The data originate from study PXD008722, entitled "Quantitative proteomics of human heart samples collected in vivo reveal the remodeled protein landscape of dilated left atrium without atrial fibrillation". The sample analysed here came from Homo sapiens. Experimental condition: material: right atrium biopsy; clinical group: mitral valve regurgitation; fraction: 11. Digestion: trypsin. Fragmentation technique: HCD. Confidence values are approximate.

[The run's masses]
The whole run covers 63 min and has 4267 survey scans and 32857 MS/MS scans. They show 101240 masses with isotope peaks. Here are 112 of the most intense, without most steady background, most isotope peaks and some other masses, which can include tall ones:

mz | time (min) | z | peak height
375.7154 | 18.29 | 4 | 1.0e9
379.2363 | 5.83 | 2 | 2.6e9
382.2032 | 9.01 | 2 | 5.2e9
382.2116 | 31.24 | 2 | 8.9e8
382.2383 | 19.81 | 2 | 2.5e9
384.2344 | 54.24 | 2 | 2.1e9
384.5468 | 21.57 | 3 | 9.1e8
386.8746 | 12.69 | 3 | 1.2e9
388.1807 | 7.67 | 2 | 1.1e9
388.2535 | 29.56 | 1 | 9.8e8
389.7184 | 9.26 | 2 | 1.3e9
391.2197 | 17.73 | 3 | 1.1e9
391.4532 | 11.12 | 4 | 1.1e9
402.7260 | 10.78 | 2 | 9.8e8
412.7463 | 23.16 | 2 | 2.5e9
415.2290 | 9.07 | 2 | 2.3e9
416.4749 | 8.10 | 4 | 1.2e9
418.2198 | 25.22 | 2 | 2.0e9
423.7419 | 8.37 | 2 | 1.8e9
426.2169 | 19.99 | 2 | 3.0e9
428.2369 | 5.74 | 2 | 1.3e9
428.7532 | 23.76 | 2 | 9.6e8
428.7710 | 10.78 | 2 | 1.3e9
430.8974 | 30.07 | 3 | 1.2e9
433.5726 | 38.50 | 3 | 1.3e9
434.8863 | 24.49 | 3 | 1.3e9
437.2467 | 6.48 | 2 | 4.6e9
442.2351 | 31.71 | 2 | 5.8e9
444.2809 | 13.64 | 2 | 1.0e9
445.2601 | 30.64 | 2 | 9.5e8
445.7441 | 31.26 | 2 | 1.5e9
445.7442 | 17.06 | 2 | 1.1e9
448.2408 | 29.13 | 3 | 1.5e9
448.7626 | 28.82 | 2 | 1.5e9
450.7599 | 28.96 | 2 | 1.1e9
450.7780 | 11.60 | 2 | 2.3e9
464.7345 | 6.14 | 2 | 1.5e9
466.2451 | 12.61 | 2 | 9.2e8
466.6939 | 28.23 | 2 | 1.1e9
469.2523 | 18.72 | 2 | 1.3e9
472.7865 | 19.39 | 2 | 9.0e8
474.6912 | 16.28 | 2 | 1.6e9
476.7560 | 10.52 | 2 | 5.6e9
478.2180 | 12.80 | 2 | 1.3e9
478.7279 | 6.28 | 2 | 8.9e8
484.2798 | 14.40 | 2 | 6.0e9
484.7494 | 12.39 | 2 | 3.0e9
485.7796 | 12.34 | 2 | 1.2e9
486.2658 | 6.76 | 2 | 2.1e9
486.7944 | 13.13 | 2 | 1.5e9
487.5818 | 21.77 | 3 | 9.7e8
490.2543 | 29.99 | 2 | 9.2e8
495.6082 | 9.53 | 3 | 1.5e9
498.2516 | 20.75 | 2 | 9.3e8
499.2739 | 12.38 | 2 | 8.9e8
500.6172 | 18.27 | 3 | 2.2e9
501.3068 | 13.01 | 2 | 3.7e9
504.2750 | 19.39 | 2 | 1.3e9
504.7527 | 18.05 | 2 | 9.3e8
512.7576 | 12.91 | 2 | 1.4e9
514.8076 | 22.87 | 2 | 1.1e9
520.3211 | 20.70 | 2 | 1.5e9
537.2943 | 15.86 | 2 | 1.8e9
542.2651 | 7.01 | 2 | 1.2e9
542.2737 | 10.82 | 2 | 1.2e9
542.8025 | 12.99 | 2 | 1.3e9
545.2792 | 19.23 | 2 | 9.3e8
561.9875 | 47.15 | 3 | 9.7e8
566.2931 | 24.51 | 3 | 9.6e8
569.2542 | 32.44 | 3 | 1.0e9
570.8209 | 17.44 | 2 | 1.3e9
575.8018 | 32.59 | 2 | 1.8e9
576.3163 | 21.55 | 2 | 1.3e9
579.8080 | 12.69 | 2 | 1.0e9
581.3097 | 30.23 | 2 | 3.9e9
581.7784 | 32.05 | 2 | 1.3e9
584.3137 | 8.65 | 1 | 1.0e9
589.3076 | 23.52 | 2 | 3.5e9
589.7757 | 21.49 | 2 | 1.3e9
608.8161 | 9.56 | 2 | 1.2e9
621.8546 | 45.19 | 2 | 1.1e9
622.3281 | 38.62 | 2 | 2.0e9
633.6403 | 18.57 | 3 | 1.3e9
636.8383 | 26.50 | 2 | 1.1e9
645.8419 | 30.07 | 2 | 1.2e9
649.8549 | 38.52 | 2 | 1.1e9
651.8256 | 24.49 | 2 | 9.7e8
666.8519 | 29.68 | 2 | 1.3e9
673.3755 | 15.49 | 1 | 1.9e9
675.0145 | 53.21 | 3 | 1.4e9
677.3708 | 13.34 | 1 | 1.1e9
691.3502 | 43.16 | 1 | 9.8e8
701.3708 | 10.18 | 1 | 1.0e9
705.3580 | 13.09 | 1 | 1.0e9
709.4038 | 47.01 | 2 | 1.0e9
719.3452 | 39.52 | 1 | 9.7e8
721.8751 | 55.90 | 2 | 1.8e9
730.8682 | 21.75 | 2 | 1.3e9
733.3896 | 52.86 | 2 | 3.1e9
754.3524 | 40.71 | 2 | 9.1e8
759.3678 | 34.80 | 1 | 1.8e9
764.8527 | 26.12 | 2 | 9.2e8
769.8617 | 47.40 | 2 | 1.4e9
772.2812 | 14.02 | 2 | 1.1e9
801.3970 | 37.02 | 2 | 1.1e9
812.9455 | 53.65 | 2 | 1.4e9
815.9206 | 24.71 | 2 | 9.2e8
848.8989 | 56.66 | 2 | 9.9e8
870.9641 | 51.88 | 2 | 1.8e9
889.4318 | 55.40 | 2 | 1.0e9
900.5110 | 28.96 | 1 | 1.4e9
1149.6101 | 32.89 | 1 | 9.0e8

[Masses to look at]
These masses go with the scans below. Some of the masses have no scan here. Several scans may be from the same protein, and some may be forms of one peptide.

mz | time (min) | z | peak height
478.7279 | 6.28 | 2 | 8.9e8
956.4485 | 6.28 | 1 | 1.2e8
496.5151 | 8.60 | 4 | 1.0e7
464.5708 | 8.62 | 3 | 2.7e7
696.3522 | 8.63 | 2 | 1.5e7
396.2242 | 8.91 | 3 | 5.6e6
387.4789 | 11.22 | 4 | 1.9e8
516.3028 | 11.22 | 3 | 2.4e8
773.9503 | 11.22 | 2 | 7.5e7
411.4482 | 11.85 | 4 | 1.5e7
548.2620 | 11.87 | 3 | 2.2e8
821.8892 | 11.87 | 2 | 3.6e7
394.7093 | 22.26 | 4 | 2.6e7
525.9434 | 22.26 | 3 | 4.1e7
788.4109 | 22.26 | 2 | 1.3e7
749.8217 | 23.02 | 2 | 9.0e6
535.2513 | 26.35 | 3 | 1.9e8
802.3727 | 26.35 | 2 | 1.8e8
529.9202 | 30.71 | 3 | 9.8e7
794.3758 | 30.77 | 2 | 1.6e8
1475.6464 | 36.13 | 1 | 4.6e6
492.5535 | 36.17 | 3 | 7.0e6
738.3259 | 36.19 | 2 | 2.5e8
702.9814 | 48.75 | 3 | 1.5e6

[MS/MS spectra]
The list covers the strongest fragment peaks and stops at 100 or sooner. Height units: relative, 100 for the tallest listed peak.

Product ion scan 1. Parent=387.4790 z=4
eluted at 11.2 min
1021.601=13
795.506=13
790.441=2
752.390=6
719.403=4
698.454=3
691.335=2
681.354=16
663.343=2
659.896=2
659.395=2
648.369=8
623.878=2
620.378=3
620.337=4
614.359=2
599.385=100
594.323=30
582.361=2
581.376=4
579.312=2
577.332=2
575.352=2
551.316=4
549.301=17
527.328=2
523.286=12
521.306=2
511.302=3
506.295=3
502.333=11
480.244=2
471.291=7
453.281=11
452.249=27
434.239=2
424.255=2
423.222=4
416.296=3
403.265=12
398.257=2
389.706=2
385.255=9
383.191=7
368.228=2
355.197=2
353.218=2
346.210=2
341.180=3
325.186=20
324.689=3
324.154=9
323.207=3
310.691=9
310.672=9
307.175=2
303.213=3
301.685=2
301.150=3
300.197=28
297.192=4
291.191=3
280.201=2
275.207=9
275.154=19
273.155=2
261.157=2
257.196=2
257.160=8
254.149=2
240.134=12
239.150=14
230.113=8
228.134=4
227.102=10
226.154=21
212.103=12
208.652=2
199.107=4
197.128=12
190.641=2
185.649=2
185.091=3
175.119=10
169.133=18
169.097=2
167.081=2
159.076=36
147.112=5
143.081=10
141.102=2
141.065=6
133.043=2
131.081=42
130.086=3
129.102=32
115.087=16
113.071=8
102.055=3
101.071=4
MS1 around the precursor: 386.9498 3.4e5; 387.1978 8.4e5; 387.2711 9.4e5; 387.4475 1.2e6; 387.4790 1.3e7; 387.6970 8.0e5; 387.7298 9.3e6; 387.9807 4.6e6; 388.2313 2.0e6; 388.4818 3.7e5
What it could be: {"ASAAPKPEPVPVQKK": 0.99}
Ions assigned: Q immonium (101.071), E immonium (102.055), int(AA-CO) (115.087), y1-H2O (129.102), y1-NH3 (130.086), a2 (131.081), b2-H2O (141.065), int(AP-CO) (141.102), int(AA) (143.081), y1 (147.112), b2 (159.076), int(AP) (169.097), int(PV-CO) (169.133), int(PV) (197.128), int(PE-CO) (199.107), b3-H2O (212.103), int(PK) (226.154), int(PE) (227.102), int(VQ) (228.134), b3 (230.113), int(AAP) (240.134), int(QK) (257.160), y2-H2O (257.196), a4 (273.155), y2 (275.207), int(APK) (297.192), y5++ (300.197), b4 (301.150), int(PKP) (323.207), int(PEP) (324.154), int(PVQ) (325.186), int(KPE) (355.197), int(AAPK) (368.228), y3-H2O (385.255), y7++ (398.257), y3 (403.265), int(PEPV) (423.222), int(VPVQ) (424.255), int(PKPE) (452.249), int(PVQK) (453.281), y4 (502.333), y9++ (511.302), int(PVPVQ) (521.306), b11++ (523.286), int(PKPEP) (549.301), y10++ (575.352), y5-NH3 (582.361), y5 (599.385), y11++ (623.878), int(PKPEPV) (648.369), y12++ (659.395), y12++ iso1 (659.896), y6 (698.454), b8 (752.390), y7 (795.506), y9 (1021.601)

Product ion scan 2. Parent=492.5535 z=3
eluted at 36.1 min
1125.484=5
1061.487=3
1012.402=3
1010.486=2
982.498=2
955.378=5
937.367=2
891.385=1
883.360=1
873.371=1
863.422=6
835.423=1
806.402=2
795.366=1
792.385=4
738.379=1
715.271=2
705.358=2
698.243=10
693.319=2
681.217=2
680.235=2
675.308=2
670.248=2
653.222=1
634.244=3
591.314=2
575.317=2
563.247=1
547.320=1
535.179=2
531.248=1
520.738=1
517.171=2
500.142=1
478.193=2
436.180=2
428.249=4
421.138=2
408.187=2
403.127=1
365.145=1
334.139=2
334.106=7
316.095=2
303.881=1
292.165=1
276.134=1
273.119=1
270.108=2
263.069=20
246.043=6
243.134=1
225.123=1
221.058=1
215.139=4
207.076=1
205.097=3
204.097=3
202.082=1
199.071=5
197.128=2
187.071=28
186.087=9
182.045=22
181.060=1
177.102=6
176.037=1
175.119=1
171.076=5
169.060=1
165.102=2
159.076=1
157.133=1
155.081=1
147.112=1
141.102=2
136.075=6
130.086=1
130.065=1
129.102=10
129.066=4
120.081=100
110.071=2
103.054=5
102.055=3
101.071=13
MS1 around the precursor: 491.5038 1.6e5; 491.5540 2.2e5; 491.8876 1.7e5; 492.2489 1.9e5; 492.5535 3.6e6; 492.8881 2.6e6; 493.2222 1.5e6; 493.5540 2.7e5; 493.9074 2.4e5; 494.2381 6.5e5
What it could be: {"DM[+15.9949]ASNYKELGFQG": 0.99}
Ions assigned: Q immonium (101.071), E immonium (102.055), F immonium (120.081), Y immonium (136.075), int(AS) (159.076), int(GF-CO) (177.102), y2-H2O (186.087), y2-NH3 (187.071), b2-CH4SO (199.071), int(SN) (202.082), y2 (204.097), int(GF) (205.097), int(EL-CO) (215.139), int(EL-H2O) (225.123), int(EL) (243.134), b2 (263.069), b3-CH4SO (270.108), int(ASN) (273.119), int(FQ) (276.134), int(YK) (292.165), b3-H2O (316.095), b3 (334.106), y3-NH3 (334.139), int(SNY) (365.145), b4-H2O (403.127), y4 (408.187), b4 (421.138), int(KELG) (428.249), int(ASNY) (436.180), b8++ (478.193), b5-H2O (517.171), b5 (535.179), b10++ (563.247), b6-CH4SO (634.244), a6 (670.248), b6-H2O (680.235), b6-NH3 (681.217), b6 (698.243), b8-CH4SO (891.385), b8-H2O (937.367), b8 (955.378), b10-CH4SO (1061.487), b10 (1125.484)

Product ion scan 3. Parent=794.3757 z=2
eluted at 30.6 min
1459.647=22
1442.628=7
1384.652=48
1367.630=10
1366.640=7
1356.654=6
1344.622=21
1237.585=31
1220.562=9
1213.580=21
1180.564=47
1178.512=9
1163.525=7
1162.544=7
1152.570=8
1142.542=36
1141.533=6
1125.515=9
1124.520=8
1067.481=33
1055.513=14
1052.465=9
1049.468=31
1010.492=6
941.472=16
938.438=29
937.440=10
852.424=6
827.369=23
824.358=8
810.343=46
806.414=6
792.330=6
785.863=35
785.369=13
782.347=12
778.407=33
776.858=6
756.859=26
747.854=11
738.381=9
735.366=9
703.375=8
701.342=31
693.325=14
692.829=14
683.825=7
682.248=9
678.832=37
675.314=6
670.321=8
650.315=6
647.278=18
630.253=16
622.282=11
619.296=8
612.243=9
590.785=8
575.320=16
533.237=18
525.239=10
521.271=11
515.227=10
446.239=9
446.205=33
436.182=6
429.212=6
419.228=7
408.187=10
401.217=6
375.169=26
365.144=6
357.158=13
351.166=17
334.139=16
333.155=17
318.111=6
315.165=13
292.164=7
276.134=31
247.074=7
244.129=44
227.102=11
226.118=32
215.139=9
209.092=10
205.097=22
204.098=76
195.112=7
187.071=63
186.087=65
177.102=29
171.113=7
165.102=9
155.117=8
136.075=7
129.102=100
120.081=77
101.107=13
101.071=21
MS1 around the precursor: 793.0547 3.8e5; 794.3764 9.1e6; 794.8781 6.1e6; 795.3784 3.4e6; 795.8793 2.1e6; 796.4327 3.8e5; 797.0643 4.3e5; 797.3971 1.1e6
Compared with scan 2, the neutral mass is about 112.10 Da heavier. Recurring here: scan 2's y2 and y4. Shifted by that mass: scan 2's b2 to 375.169 (b3 here), b3 to 446.205 (b4 here), b4 to 533.237 (b5 here), b5 to 647.278 (b6 here), b6 to 810.343 (b7 here).
What it could be: {"KDMASNYKELGFQG": 0.99}
Ions assigned: Q immonium (101.071), a1 (101.107), F immonium (120.081), Y immonium (136.075), int(LG) (171.113), int(GF-CO) (177.102), y2-H2O (186.087), y2-NH3 (187.071), y2 (204.098), int(GF) (205.097), b2-H2O (226.118), b2-NH3 (227.102), b2 (244.129), int(DM) (247.074), int(FQ) (276.134), int(YK) (292.164), int(DMA) (318.111), y3-H2O (333.155), y3-NH3 (334.139), y3 (351.166), b3-H2O (357.158), int(SNY) (365.144), b3 (375.169), y4 (408.187), int(ASNY) (436.182), b4 (446.205), int(LGFQ) (446.239), b5-H2O (515.227), y5 (521.271), b9-H2O++ (525.239), b5 (533.237), b10++ (590.785), b11++ (619.296), b6-NH3 (630.253), b6 (647.278), y6 (650.315), b12-H2O++ (683.825), b12++ (692.829), b12++ iso1 (693.325), b13-H2O++ (747.854), b13++ (756.859), y7 (778.407), a7 (782.347), p-H2O++ (785.369), p-NH3++ (785.863), b7-H2O (792.330), b7 (810.343), b8 (938.438), y8 (941.472), b9-H2O (1049.468), y9 (1055.513), b9 (1067.481), y10-NH3 (1125.515), y10 (1142.542), a10 (1152.570), b10-H2O (1162.544), b10 (1180.564), y11 (1213.580), b11-NH3 (1220.562), b11 (1237.585), y12 (1344.622), a12 (1356.654), b12-H2O (1366.640), b12-NH3 (1367.630), b12 (1384.652), y13-NH3 (1442.628), y13 (1459.647)

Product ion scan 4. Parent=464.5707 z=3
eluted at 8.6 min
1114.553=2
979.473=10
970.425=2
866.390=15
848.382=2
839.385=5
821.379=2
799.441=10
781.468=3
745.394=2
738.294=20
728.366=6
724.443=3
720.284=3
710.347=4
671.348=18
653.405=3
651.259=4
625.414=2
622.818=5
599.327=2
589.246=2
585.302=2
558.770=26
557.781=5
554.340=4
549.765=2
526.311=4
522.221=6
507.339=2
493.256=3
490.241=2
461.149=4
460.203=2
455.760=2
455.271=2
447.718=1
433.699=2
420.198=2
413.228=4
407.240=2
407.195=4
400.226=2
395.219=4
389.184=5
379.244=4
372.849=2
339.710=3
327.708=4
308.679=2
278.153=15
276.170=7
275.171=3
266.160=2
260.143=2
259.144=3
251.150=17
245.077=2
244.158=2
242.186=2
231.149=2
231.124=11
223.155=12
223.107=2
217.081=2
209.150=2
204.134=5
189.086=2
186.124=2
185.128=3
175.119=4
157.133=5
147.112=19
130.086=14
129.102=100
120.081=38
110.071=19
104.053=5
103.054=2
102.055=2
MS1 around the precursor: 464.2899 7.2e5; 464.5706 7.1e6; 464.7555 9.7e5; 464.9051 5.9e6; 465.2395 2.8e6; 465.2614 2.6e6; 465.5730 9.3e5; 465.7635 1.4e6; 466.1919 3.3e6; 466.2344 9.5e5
What it could be: {"FKHLKSEDEMK": 0.99}
Ions assigned: E immonium (102.055), M immonium (104.053), H immonium (110.071), F immonium (120.081), y1-H2O (129.102), y1-NH3 (130.086), y1 (147.112), int(SE-CO) (189.086), int(SE) (217.081), int(HL-CO) (223.155), int(LK) (242.186), int(ED) (245.077), int(HL) (251.150), b2-NH3 (259.144), y2-H2O (260.143), int(KH) (266.160), b2 (276.170), y2 (278.153), b5++ (327.708), y9+++ (372.849), int(KHL) (379.244), y3-H2O (389.184), b3-H2O (395.219), y3 (407.195), b3 (413.228), y7++ (433.699), int(KSED) (460.203), int(SEDE) (461.149), y8++ (490.241), b8++ (493.256), int(KHLK) (507.339), y4 (522.221), b4 (526.311), y9-H2O++ (549.765), b9++ (557.781), y9++ (558.770), y10++ (622.818), y5 (651.259), y6-H2O (720.284), y6 (738.294), y7-H2O (848.382), y7 (866.390), y8 (979.473), b9 (1114.553)

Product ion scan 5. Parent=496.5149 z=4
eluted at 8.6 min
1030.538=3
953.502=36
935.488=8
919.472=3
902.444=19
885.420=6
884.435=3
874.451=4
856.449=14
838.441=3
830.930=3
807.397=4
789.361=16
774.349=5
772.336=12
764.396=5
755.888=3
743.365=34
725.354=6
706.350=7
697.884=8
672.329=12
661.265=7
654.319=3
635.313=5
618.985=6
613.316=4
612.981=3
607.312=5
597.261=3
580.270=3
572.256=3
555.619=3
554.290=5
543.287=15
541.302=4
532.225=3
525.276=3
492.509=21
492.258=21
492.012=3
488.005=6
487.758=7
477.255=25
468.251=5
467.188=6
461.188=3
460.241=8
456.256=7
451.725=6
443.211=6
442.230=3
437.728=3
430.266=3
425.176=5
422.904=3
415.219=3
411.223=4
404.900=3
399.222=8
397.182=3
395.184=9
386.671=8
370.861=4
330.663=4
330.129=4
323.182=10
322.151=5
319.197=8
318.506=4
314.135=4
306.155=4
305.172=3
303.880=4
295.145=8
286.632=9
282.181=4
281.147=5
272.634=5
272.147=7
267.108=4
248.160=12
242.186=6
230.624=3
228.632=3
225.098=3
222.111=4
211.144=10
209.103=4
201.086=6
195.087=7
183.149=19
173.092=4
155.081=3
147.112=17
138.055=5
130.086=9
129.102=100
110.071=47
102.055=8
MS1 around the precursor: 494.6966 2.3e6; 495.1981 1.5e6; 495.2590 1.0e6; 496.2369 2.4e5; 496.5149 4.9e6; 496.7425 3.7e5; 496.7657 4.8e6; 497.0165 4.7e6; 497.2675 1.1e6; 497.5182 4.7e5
What it could be: {"KGHHEAEIKPLAQ[+0.9840]SHATK": 0.50, "KGHHEAELKPLAQ[+0.9840]SHATK": 0.50}
Ions assigned under the best match: E immonium (102.055), H immonium (110.071), y1-H2O (129.102), y1-NH3 (130.086), y1 (147.112), int(AT-H2O) (155.081), int(AT) (173.092), int(PL-CO) (183.149), int(GH) (195.087), int(EA) (201.086), int(HA) (209.103), int(PL) (211.144), b4-NH3++ (222.111), int(SH) (225.098), y4++ (228.632), b4++ (230.624), int(IK) (242.186), y2 (248.160), int(HE) (267.108), y5++ (272.147), int(PLA) (282.181), b5-NH3++ (286.632), b5++ (295.145), b3-H2O (305.172), b3-NH3 (306.155), y9+++ (318.506), y3 (319.197), b6-NH3++ (322.151), b3 (323.182), int(EAE) (330.129), b6++ (330.663), b7-NH3++ (386.671), b7++ (395.184), int(SHAT) (397.182), int(PLAQ[+0.9840]) (411.223), int(AQ[+0.9840]SH) (425.176), b4-H2O (442.230), b4-NH3 (443.211), b8++ (451.725), y4 (456.256), b4 (460.241), int(GHHE) (461.188), int(HEAE) (467.188), y9-H2O++ (468.251), y9++ (477.255), p-H2O++++ (492.012), p-NH3++++ (492.258), p-NH3++++ iso1 (492.509), y5-H2O (525.276), y10++ (541.302), y5 (543.287), y15+++ (554.290), b15+++ (555.619), b5-NH3 (572.256), b17+++ (612.981), b17+++ iso1 (613.316), y17+++ (618.985), int(PLAQ[+0.9840]SH) (635.313), y6-H2O (654.319), y6 (672.329), y13++ (697.884), y7-H2O (725.354), y7 (743.365), b14-NH3++ (755.888), b14++ (764.396), b7-NH3 (772.336), b7 (789.361), y15++ (830.930), y8-H2O (838.441), y8 (856.449), a8 (874.451), b8-H2O (884.435), b8-NH3 (885.420), b8 (902.444), y9-H2O (935.488), y9 (953.502), b9 (1030.538)

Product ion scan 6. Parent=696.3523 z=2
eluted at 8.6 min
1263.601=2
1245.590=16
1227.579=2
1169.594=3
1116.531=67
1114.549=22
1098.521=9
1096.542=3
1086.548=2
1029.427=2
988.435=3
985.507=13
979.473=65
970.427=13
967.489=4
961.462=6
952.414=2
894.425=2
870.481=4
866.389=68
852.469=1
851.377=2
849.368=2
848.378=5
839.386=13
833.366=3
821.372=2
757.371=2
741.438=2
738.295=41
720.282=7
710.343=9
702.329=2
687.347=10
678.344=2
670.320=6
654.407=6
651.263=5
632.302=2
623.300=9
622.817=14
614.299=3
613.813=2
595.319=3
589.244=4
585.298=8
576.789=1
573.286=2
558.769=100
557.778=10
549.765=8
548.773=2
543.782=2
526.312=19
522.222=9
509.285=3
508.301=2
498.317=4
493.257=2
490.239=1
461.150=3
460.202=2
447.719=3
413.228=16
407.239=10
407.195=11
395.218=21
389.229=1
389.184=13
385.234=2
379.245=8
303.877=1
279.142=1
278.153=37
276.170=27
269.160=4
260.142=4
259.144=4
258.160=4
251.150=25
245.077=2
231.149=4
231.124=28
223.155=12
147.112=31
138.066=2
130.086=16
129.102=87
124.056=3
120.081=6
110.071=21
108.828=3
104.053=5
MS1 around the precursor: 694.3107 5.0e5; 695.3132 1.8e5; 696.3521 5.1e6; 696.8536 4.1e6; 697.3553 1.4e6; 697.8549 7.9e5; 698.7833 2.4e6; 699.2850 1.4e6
Same neutral mass as scan 4, in a different charge state and at about the same time. The peaks in common include scan 4's y4, y5, y6, y7, y8, y8++, y9++ and y10++.
What it could be: {"FKHLKSEDEMK": 0.99}
Ions assigned: M immonium (104.053), H immonium (110.071), F immonium (120.081), y1-H2O (129.102), y1-NH3 (130.086), y1 (147.112), int(HL-CO) (223.155), int(ED) (245.077), int(HL) (251.150), b2-H2O (258.160), b2-NH3 (259.144), y2-H2O (260.142), b2 (276.170), y2 (278.153), int(KHL) (379.245), a3 (385.234), y3-H2O (389.184), b3-H2O (395.218), y3 (407.195), b3 (413.228), int(KSED) (460.202), int(SEDE) (461.150), y8++ (490.239), b8++ (493.257), a4 (498.317), b4-H2O (508.301), b4-NH3 (509.285), y4 (522.222), b4 (526.312), b9-H2O++ (548.773), y9-H2O++ (549.765), b9++ (557.778), y9++ (558.769), y10-H2O++ (613.813), b10-H2O++ (614.299), y10++ (622.817), b10++ (623.300), y5 (651.263), b5 (654.407), p-H2O++ (687.347), y6-H2O (720.282), y6 (738.295), b6 (741.438), y7-H2O (848.378), y7-NH3 (849.368), b7-H2O (852.469), y7 (866.389), b7 (870.481), y8-H2O (961.462), b8-H2O (967.489), y8 (979.473), b8 (985.507), a9 (1086.548), b9-H2O (1096.542), y9-H2O (1098.521), b9 (1114.549), y9 (1116.531), b10-H2O (1227.579), b10 (1245.590)

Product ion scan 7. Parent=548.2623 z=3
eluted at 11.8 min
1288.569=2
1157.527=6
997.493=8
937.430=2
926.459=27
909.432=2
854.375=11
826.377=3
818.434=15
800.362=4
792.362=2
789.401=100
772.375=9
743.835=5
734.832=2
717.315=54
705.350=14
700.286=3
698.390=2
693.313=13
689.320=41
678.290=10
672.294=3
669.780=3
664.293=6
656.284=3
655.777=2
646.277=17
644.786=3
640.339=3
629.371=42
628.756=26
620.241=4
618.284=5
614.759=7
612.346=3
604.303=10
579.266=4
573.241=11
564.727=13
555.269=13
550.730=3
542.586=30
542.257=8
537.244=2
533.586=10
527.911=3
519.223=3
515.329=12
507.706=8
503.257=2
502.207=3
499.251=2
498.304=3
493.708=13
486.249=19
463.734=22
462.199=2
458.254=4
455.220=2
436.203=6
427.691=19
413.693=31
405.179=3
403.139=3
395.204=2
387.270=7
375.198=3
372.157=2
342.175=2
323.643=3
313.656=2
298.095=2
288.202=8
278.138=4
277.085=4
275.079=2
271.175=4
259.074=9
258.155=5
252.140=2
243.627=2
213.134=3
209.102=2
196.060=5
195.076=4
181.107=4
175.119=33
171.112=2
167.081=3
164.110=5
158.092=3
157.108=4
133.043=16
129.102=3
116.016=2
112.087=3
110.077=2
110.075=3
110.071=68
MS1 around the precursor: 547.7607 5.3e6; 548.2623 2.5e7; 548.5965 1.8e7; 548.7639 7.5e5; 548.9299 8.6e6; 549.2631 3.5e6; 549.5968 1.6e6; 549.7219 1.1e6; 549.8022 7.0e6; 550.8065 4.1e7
What it could be: {"RTPMC[+57.0215]AHC[+57.0215]NQVIR": 0.99}
Ions assigned: H immonium (110.071), R-NH3 immonium (112.087), C(cam) immonium (133.043), y1-H2O (157.108), y1-NH3 (158.092), y1 (175.119), int(AH-CO) (181.107), int(AH) (209.102), b4++ (243.627), b2 (258.155), y2-NH3 (271.175), int(C[+57.0215]N) (275.079), y2 (288.202), int(HC[+57.0215]) (298.095), b5++ (323.643), int(NQV) (342.175), y3 (387.270), y6++ (395.204), int(C[+57.0215]NQ) (403.139), b7++ (427.691), y7-NH3++ (455.220), a4 (458.254), y7++ (463.734), b4 (486.249), y4-NH3 (498.304), y8++ (499.251), int(C[+57.0215]NQV) (502.207), b8++ (507.706), y4 (515.329), p-H2O+++ (542.257), p-NH3+++ (542.586), b9++ (564.727), y9++ (579.266), y5-NH3 (612.346), a5 (618.284), b10-NH3++ (620.241), b10++ (628.756), y5 (629.371), y10++ (644.786), b5 (646.277), b11-NH3++ (669.780), b11++ (678.290), a6 (689.320), y11++ (693.313), b6-NH3 (700.286), b6 (717.315), b12++ (734.832), y12++ (743.835), y6-NH3 (772.375), y6 (789.401), a7 (826.377), b7 (854.375), y7-NH3 (909.432), y7 (926.459), y8 (997.493), y9 (1157.527), y10 (1288.569)

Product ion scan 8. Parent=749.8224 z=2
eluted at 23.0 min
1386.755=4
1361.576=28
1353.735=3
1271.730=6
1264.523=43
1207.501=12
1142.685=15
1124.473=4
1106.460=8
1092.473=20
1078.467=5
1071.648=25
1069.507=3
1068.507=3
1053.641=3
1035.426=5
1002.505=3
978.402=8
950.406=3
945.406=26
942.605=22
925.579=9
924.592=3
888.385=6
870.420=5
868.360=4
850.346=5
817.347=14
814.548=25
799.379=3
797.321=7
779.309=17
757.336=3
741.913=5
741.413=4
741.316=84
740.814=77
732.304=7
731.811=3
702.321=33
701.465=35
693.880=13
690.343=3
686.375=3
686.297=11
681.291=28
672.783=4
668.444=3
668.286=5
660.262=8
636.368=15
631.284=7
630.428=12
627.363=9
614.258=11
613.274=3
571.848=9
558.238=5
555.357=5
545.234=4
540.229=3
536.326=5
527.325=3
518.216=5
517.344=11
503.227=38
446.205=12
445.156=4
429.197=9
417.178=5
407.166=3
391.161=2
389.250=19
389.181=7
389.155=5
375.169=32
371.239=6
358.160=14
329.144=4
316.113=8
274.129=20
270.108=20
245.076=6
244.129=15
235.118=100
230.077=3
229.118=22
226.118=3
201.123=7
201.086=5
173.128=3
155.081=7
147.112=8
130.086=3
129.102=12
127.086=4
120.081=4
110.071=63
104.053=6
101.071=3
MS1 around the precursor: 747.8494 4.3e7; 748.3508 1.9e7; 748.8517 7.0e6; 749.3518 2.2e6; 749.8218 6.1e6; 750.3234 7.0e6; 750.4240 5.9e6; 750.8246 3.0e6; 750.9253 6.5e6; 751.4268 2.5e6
What it could be: {"HPGDFGADAQGAMN[-17.0265]K": 0.75}
Ions assigned: Q immonium (101.071), M immonium (104.053), H immonium (110.071), F immonium (120.081), int(PG-CO) (127.086), y1-H2O (129.102), y1-NH3 (130.086), y1 (147.112), int(PG) (155.081), y2-H2O (226.118), b2 (235.118), y2 (244.129), int(PGD) (270.108), b3-H2O (274.129), y3 (375.169), b4-H2O (389.155), int(DFGA) (391.161), b4 (407.166), int(PGDF) (417.178), y4 (446.205), y5 (503.227), b11-H2O++ (518.216), int(PGDFGA) (545.234), y6-NH3 (614.258), y6 (631.284), y14-NH3++ (672.783), y14++ (681.291), y7 (702.321), p-H2O++ (740.814), p-H2O++ iso1 (741.316), b8-H2O (779.309), b8 (797.321), y8 (817.347), b9-H2O (850.346), b9 (868.360), y9 (888.385), y10 (945.406), b10-H2O (978.402), b11-H2O (1035.426), y11 (1092.473), b12-H2O (1106.460), b12 (1124.473), y12 (1207.501), y13 (1264.523), y14 (1361.576)

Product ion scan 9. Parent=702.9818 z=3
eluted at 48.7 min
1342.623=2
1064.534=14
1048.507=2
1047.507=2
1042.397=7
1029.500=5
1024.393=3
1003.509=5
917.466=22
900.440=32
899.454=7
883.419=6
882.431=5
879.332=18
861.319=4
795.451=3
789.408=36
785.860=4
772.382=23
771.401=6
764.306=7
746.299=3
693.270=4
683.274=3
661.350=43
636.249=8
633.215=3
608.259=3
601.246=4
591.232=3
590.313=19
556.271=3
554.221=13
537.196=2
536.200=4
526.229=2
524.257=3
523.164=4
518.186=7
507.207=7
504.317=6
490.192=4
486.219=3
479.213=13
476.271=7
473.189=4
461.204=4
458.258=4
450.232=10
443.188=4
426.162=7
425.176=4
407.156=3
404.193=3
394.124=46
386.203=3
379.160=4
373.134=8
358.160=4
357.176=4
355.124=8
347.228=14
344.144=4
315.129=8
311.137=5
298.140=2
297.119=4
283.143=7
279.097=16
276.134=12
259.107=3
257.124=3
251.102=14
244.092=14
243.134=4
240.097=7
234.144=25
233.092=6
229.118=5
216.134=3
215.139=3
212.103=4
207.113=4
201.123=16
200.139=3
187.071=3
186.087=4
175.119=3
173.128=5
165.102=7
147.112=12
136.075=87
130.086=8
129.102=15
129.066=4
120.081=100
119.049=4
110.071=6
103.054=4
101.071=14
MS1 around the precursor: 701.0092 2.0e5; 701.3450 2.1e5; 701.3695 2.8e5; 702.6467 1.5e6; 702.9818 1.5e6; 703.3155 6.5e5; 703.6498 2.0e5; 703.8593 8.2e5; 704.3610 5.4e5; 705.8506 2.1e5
What it could be: none found

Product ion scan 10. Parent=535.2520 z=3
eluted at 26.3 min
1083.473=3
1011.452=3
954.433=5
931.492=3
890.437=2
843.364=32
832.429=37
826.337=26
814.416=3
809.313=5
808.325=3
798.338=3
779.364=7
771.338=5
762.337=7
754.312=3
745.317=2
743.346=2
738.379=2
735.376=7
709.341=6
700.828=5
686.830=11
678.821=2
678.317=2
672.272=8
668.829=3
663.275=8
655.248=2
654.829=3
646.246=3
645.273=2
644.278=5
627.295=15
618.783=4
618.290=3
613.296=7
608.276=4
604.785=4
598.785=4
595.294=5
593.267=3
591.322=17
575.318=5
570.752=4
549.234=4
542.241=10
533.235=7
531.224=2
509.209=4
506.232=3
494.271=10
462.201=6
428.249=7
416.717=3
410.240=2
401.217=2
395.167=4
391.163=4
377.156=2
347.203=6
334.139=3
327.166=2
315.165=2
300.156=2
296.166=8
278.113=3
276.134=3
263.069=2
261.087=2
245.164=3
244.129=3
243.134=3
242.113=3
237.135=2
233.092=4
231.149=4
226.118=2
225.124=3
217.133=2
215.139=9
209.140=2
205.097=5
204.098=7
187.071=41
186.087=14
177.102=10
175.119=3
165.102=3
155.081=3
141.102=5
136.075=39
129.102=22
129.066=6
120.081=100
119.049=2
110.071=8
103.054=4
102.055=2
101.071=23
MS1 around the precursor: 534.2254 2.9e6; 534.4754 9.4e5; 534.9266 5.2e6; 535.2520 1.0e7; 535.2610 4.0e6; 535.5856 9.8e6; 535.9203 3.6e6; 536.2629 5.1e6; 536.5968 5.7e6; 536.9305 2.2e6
Relative to scan 3, this peptide measures about 16.00 Da heavier. Recurring here: scan 3's b2 and y2. Moved by the same mass: scan 3's b3 to 391.163, b4 to 462.201, b5 to 549.234, b6 to 663.275, b7 to 826.337.
What it could be: {"KDM[+15.9949]ASNYKELGFQG": 0.99}
Ions assigned: Q immonium (101.071), E immonium (102.055), F immonium (120.081), Y immonium (136.075), int(GF-CO) (177.102), y2-H2O (186.087), y2-NH3 (187.071), y2 (204.098), int(GF) (205.097), int(EL-CO) (215.139), int(EL-H2O) (225.124), b2-H2O (226.118), int(EL) (243.134), b2 (244.129), int(DM[+15.9949]) (263.069), int(FQ) (276.134), int(NY) (278.113), int(ELG) (300.156), b3-CH4SO (327.166), y3-NH3 (334.139), b3 (391.163), int(KELG) (428.249), b4 (462.201), b5-H2O (531.224), b9-H2O++ (533.235), b9++ (542.241), b5 (549.234), b10++ (598.785), b11-H2O++ (618.290), b11-NH3++ (618.783), b11++ (627.295), b6-NH3 (646.246), b6 (663.275), b12++ (700.828), b7-CH4SO (762.337), a7 (798.338), b7-H2O (808.325), b7-NH3 (809.313), b7 (826.337), b8-CH4SO (890.437), b8 (954.433), b9 (1083.473)

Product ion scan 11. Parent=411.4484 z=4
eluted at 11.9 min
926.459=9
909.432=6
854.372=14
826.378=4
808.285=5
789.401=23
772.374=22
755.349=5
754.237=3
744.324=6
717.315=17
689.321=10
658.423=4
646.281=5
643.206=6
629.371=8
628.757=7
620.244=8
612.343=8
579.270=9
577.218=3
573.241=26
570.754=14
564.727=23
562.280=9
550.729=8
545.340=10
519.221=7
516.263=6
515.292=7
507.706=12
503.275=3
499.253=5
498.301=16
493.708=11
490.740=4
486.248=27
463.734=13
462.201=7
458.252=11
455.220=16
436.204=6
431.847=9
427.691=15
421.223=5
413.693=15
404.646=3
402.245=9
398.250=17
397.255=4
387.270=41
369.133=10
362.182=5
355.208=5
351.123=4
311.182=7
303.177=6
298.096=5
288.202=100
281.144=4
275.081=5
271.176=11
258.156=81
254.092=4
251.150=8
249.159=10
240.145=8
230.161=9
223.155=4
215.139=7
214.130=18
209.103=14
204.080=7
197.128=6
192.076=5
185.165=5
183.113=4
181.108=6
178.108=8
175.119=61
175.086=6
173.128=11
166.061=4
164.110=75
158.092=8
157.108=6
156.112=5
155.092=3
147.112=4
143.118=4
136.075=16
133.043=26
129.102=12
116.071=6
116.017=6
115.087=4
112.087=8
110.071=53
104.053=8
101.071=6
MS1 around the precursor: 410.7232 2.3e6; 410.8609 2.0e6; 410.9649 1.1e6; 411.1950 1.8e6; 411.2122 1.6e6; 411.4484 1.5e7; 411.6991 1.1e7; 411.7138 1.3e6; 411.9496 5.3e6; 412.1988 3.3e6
The same neutral mass as scan 7, at another charge and at about the same time. Shared peaks include that scan's y2, y3, y5, y6, y7, y7++, y8++ and y9++.
What it could be: {"RTPMC[+57.0215]AHC[+57.0215]NQVIR": 0.99}
Ions assigned: Q immonium (101.071), M immonium (104.053), H immonium (110.071), R-NH3 immonium (112.087), C(cam) immonium (133.043), y1-H2O (157.108), y1-NH3 (158.092), y1 (175.119), b3++ (178.108), int(AH-CO) (181.108), int(AH) (209.103), a2 (230.161), b2-H2O (240.145), b2 (258.156), y2-NH3 (271.176), int(C[+57.0215]N) (275.081), y2 (288.202), int(HC[+57.0215]) (298.096), b3 (355.208), int(C[+57.0215]AH) (369.133), y3 (387.270), b7++ (427.691), y7-NH3++ (455.220), a4 (458.252), y7++ (463.734), b4 (486.248), y8-NH3++ (490.740), y4-NH3 (498.301), y8++ (499.253), b8++ (507.706), b9++ (564.727), y9-NH3++ (570.754), y9++ (579.270), y5-NH3 (612.343), b10-NH3++ (620.244), b10++ (628.757), y5 (629.371), b5 (646.281), a6 (689.321), b6 (717.315), y6-NH3 (772.374), y6 (789.401), a7 (826.378), b7 (854.372), y7-NH3 (909.432), y7 (926.459)

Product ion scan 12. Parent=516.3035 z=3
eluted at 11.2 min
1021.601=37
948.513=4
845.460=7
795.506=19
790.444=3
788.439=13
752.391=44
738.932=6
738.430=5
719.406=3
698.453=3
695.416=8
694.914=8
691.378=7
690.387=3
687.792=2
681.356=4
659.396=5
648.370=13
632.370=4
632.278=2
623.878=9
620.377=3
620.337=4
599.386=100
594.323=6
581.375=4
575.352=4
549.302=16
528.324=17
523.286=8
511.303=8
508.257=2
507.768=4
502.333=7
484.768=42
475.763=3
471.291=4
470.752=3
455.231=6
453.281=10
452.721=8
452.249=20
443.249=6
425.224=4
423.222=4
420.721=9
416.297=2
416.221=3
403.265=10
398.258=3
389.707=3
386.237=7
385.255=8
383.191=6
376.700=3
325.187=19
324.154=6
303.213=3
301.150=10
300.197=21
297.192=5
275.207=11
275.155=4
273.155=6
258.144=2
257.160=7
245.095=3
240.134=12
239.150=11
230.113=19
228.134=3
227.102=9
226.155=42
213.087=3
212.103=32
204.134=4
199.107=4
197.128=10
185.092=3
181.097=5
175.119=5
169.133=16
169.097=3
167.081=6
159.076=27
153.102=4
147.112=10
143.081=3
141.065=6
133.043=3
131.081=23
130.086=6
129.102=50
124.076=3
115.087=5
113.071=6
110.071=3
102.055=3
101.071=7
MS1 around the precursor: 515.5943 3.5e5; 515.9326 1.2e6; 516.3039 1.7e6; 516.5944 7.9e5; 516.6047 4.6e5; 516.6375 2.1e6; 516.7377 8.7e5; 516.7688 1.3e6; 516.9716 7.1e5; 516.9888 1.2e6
The same neutral mass as scan 1, in a different charge state and at about the same time. Recurring here: that scan's y6, y7, y7++, y9, y9++, y10++, y11++ and y12++.
What it could be: {"ASAAPKPEPVPVQKK": 0.99}
Ions assigned: Q immonium (101.071), E immonium (102.055), int(AA-CO) (115.087), y1-H2O (129.102), y1-NH3 (130.086), a2 (131.081), b2-H2O (141.065), int(AA) (143.081), y1 (147.112), b2 (159.076), int(AP) (169.097), int(PV-CO) (169.133), int(PV) (197.128), int(PE-CO) (199.107), b3-H2O (212.103), int(PK) (226.155), int(PE) (227.102), int(VQ) (228.134), b3 (230.113), int(AAP) (240.134), int(QK) (257.160), a4 (273.155), y2 (275.207), int(APK) (297.192), y5++ (300.197), b4 (301.150), int(PEP) (324.154), int(PVQ) (325.187), b8++ (376.700), y3-H2O (385.255), y3-NH3 (386.237), y7++ (398.258), y3 (403.265), b9-H2O++ (416.221), int(PEPV) (423.222), b9++ (425.224), int(PKPE) (452.249), int(PVQK) (453.281), y4 (502.333), y9++ (511.303), b11++ (523.286), int(PKPEP) (549.302), y10++ (575.352), y5 (599.386), y11++ (623.878), int(PKPEPV) (648.370), y12++ (659.396), y13++ (694.914), y13++ iso1 (695.416), y6 (698.453), y14++ (738.430), y14++ iso1 (738.932), b8 (752.391), y7 (795.506), b10 (948.513), y9 (1021.601)

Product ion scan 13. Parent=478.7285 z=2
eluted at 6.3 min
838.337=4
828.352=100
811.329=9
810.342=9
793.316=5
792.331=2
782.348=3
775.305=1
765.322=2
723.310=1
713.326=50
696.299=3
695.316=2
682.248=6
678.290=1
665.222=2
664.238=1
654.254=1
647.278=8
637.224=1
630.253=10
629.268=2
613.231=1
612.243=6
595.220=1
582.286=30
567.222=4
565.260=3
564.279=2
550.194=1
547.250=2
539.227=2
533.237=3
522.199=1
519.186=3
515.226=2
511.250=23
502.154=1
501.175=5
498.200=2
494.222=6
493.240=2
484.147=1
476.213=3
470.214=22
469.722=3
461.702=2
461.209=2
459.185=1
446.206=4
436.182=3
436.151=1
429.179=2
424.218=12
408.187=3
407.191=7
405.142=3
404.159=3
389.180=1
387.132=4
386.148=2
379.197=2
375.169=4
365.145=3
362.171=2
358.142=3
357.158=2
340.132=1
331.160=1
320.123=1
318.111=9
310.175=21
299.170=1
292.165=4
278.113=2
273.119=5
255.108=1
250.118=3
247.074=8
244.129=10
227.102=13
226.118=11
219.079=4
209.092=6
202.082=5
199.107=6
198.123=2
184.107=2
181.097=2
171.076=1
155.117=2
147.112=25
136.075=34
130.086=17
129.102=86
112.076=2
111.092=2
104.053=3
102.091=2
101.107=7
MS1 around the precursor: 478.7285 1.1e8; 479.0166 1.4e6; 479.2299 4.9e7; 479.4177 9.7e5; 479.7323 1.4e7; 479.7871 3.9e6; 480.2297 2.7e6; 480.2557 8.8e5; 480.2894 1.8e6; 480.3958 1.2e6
Against scan 3, the neutral mass is about 631.29 Da lighter. Shared peaks include scan 3's b2, b3, b4, b5, b6 and b7. Moved by the same mass: that scan's y7 to 147.112 (y1 here), y8 to 310.175 (y2 here), y9 to 424.218 (y3 here), y10 to 511.250 (y4 here), y11 to 582.286 (y5 here).
What it could be: {"KDMASNYK": 0.99}
Ions assigned: a1 (101.107), M immonium (104.053), y1-H2O (129.102), y1-NH3 (130.086), Y immonium (136.075), y1 (147.112), int(SN) (202.082), int(DM-CO) (219.079), b2-H2O (226.118), b2-NH3 (227.102), b2 (244.129), int(DM) (247.074), int(NY-CO) (250.118), int(ASN-H2O) (255.108), int(ASN) (273.119), int(NY) (278.113), y2-H2O (292.165), y2 (310.175), int(DMA) (318.111), b3-H2O (357.158), b3-NH3 (358.142), int(SNY) (365.145), b3 (375.169), int(MASN) (404.159), int(DMAS) (405.142), y3-NH3 (407.191), y3 (424.218), b4-NH3 (429.179), int(ASNY) (436.182), b4 (446.206), p-H2O++ (469.722), p-NH3++ (470.214), y4-H2O (493.240), y4-NH3 (494.222), y4 (511.250), b5-H2O (515.226), b5 (533.237), y5-H2O (564.279), y5-NH3 (565.260), y5 (582.286), b6-H2O (629.268), b6-NH3 (630.253), b6 (647.278), y6-H2O (695.316), y6-NH3 (696.299), y6 (713.326), a7 (782.348), b7-H2O (792.331), b7-NH3 (793.316), b7 (810.342), y7-NH3 (811.329), y7 (828.352)

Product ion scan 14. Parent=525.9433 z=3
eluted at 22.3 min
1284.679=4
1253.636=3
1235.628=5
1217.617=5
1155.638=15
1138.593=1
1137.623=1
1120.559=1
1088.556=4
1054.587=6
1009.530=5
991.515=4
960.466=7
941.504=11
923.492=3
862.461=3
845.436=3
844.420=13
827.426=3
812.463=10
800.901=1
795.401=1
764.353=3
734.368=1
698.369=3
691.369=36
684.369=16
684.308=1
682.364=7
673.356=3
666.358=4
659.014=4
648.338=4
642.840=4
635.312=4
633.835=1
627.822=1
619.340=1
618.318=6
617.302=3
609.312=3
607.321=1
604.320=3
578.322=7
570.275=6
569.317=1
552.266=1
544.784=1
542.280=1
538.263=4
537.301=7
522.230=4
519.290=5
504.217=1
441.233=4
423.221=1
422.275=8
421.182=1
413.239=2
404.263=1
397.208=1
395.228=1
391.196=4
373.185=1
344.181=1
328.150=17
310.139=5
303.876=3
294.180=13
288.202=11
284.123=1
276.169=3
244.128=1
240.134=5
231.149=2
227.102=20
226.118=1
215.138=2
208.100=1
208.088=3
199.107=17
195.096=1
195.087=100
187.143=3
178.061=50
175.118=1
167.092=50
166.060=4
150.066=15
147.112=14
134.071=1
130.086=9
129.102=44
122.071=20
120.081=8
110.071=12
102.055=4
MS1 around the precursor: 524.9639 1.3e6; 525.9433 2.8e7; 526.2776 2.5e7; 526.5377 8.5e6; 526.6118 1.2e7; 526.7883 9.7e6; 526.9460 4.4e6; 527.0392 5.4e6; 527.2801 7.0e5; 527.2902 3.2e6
What it could be: {"GHPETLEKFDKFK": 0.99}
Ions assigned: E immonium (102.055), H immonium (110.071), F immonium (120.081), y1-H2O (129.102), y1-NH3 (130.086), y1 (147.112), a2 (167.092), int(TL-CO) (187.143), b2 (195.087), int(PE-CO) (199.107), int(TL) (215.138), int(PE) (227.102), int(DK) (244.128), y2-H2O (276.169), y2 (294.180), int(PET-H2O) (310.139), int(PET) (328.150), int(ETL) (344.181), int(KFD) (391.196), y3-H2O (404.263), b4 (421.182), y3 (422.275), int(PETL) (441.233), b5-H2O (504.217), y4-H2O (519.290), b5 (522.230), y4 (537.301), int(FDKF) (538.263), y9-H2O++ (569.317), int(PETLE) (570.275), y9++ (578.322), a6 (607.321), b6-H2O (617.302), y10-H2O++ (633.835), b6 (635.312), y10++ (642.840), y5-H2O (666.358), y11-H2O++ (682.364), y5 (684.369), y11++ (691.369), int(PETLEK) (698.369), b7 (764.353), y6 (812.463), y7-H2O (923.492), y7 (941.504), y8 (1054.587), y9-H2O (1137.623), y9 (1155.638), y10 (1284.679)

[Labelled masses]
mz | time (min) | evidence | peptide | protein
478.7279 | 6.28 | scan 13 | KDMASNYK | MB
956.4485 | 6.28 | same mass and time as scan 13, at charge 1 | KDMASNYK | MB
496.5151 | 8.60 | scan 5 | KGHHEAEIKPLAQ[+0.9840]SHATK (I or L uncertain) | MB
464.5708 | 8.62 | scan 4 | FKHLKSEDEMK | MB
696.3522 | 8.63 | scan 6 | FKHLKSEDEMK | MB
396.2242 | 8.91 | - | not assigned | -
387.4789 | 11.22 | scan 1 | ASAAPKPEPVPVQKK | a variant or close relative of PDLIM5
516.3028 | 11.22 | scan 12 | ASAAPKPEPVPVQKK | a variant or close relative of PDLIM5
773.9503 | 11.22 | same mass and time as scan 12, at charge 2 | ASAAPKPEPVPVQKK | a variant or close relative of PDLIM5
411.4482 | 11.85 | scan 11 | RTPMC[+57.0215]AHC[+57.0215]NQVIR | PDLIM5
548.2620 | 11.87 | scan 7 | RTPMC[+57.0215]AHC[+57.0215]NQVIR | PDLIM5
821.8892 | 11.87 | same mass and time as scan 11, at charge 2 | RTPMC[+57.0215]AHC[+57.0215]NQVIR | PDLIM5
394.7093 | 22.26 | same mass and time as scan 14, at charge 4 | GHPETLEKFDKFK | MB
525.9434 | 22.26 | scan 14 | GHPETLEKFDKFK | MB
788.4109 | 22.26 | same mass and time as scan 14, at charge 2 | GHPETLEKFDKFK | MB
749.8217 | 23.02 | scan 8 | HPGDFGADAQGAMN[-17.0265]K (uncertain) | MB, if the peptide is right
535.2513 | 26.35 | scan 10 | KDM[+15.9949]ASNYKELGFQG | MB
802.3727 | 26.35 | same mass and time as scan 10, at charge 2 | KDM[+15.9949]ASNYKELGFQG | MB
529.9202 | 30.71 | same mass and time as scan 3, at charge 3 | KDMASNYKELGFQG | MB
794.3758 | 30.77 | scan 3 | KDMASNYKELGFQG | MB
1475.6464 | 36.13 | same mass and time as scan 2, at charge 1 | DM[+15.9949]ASNYKELGFQG | MB
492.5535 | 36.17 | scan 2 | DM[+15.9949]ASNYKELGFQG | MB
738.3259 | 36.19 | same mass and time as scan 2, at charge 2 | DM[+15.9949]ASNYKELGFQG | MB
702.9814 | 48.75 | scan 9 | not assigned | -

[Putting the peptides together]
- Scans 1, 7, 11 and 12: 2 peptides of PDZ and LIM domain protein 5 (PDLIM5, Q96HC4) or of its close relatives.
- Scans 2, 3, 4, 5, 6, 10, 13 and 14: 6 peptides of Myoglobin (MB, P02144). These scans cover residues 36-57, 80-97 and 141-154 of its 154 residues. Scan 8 may belong here too.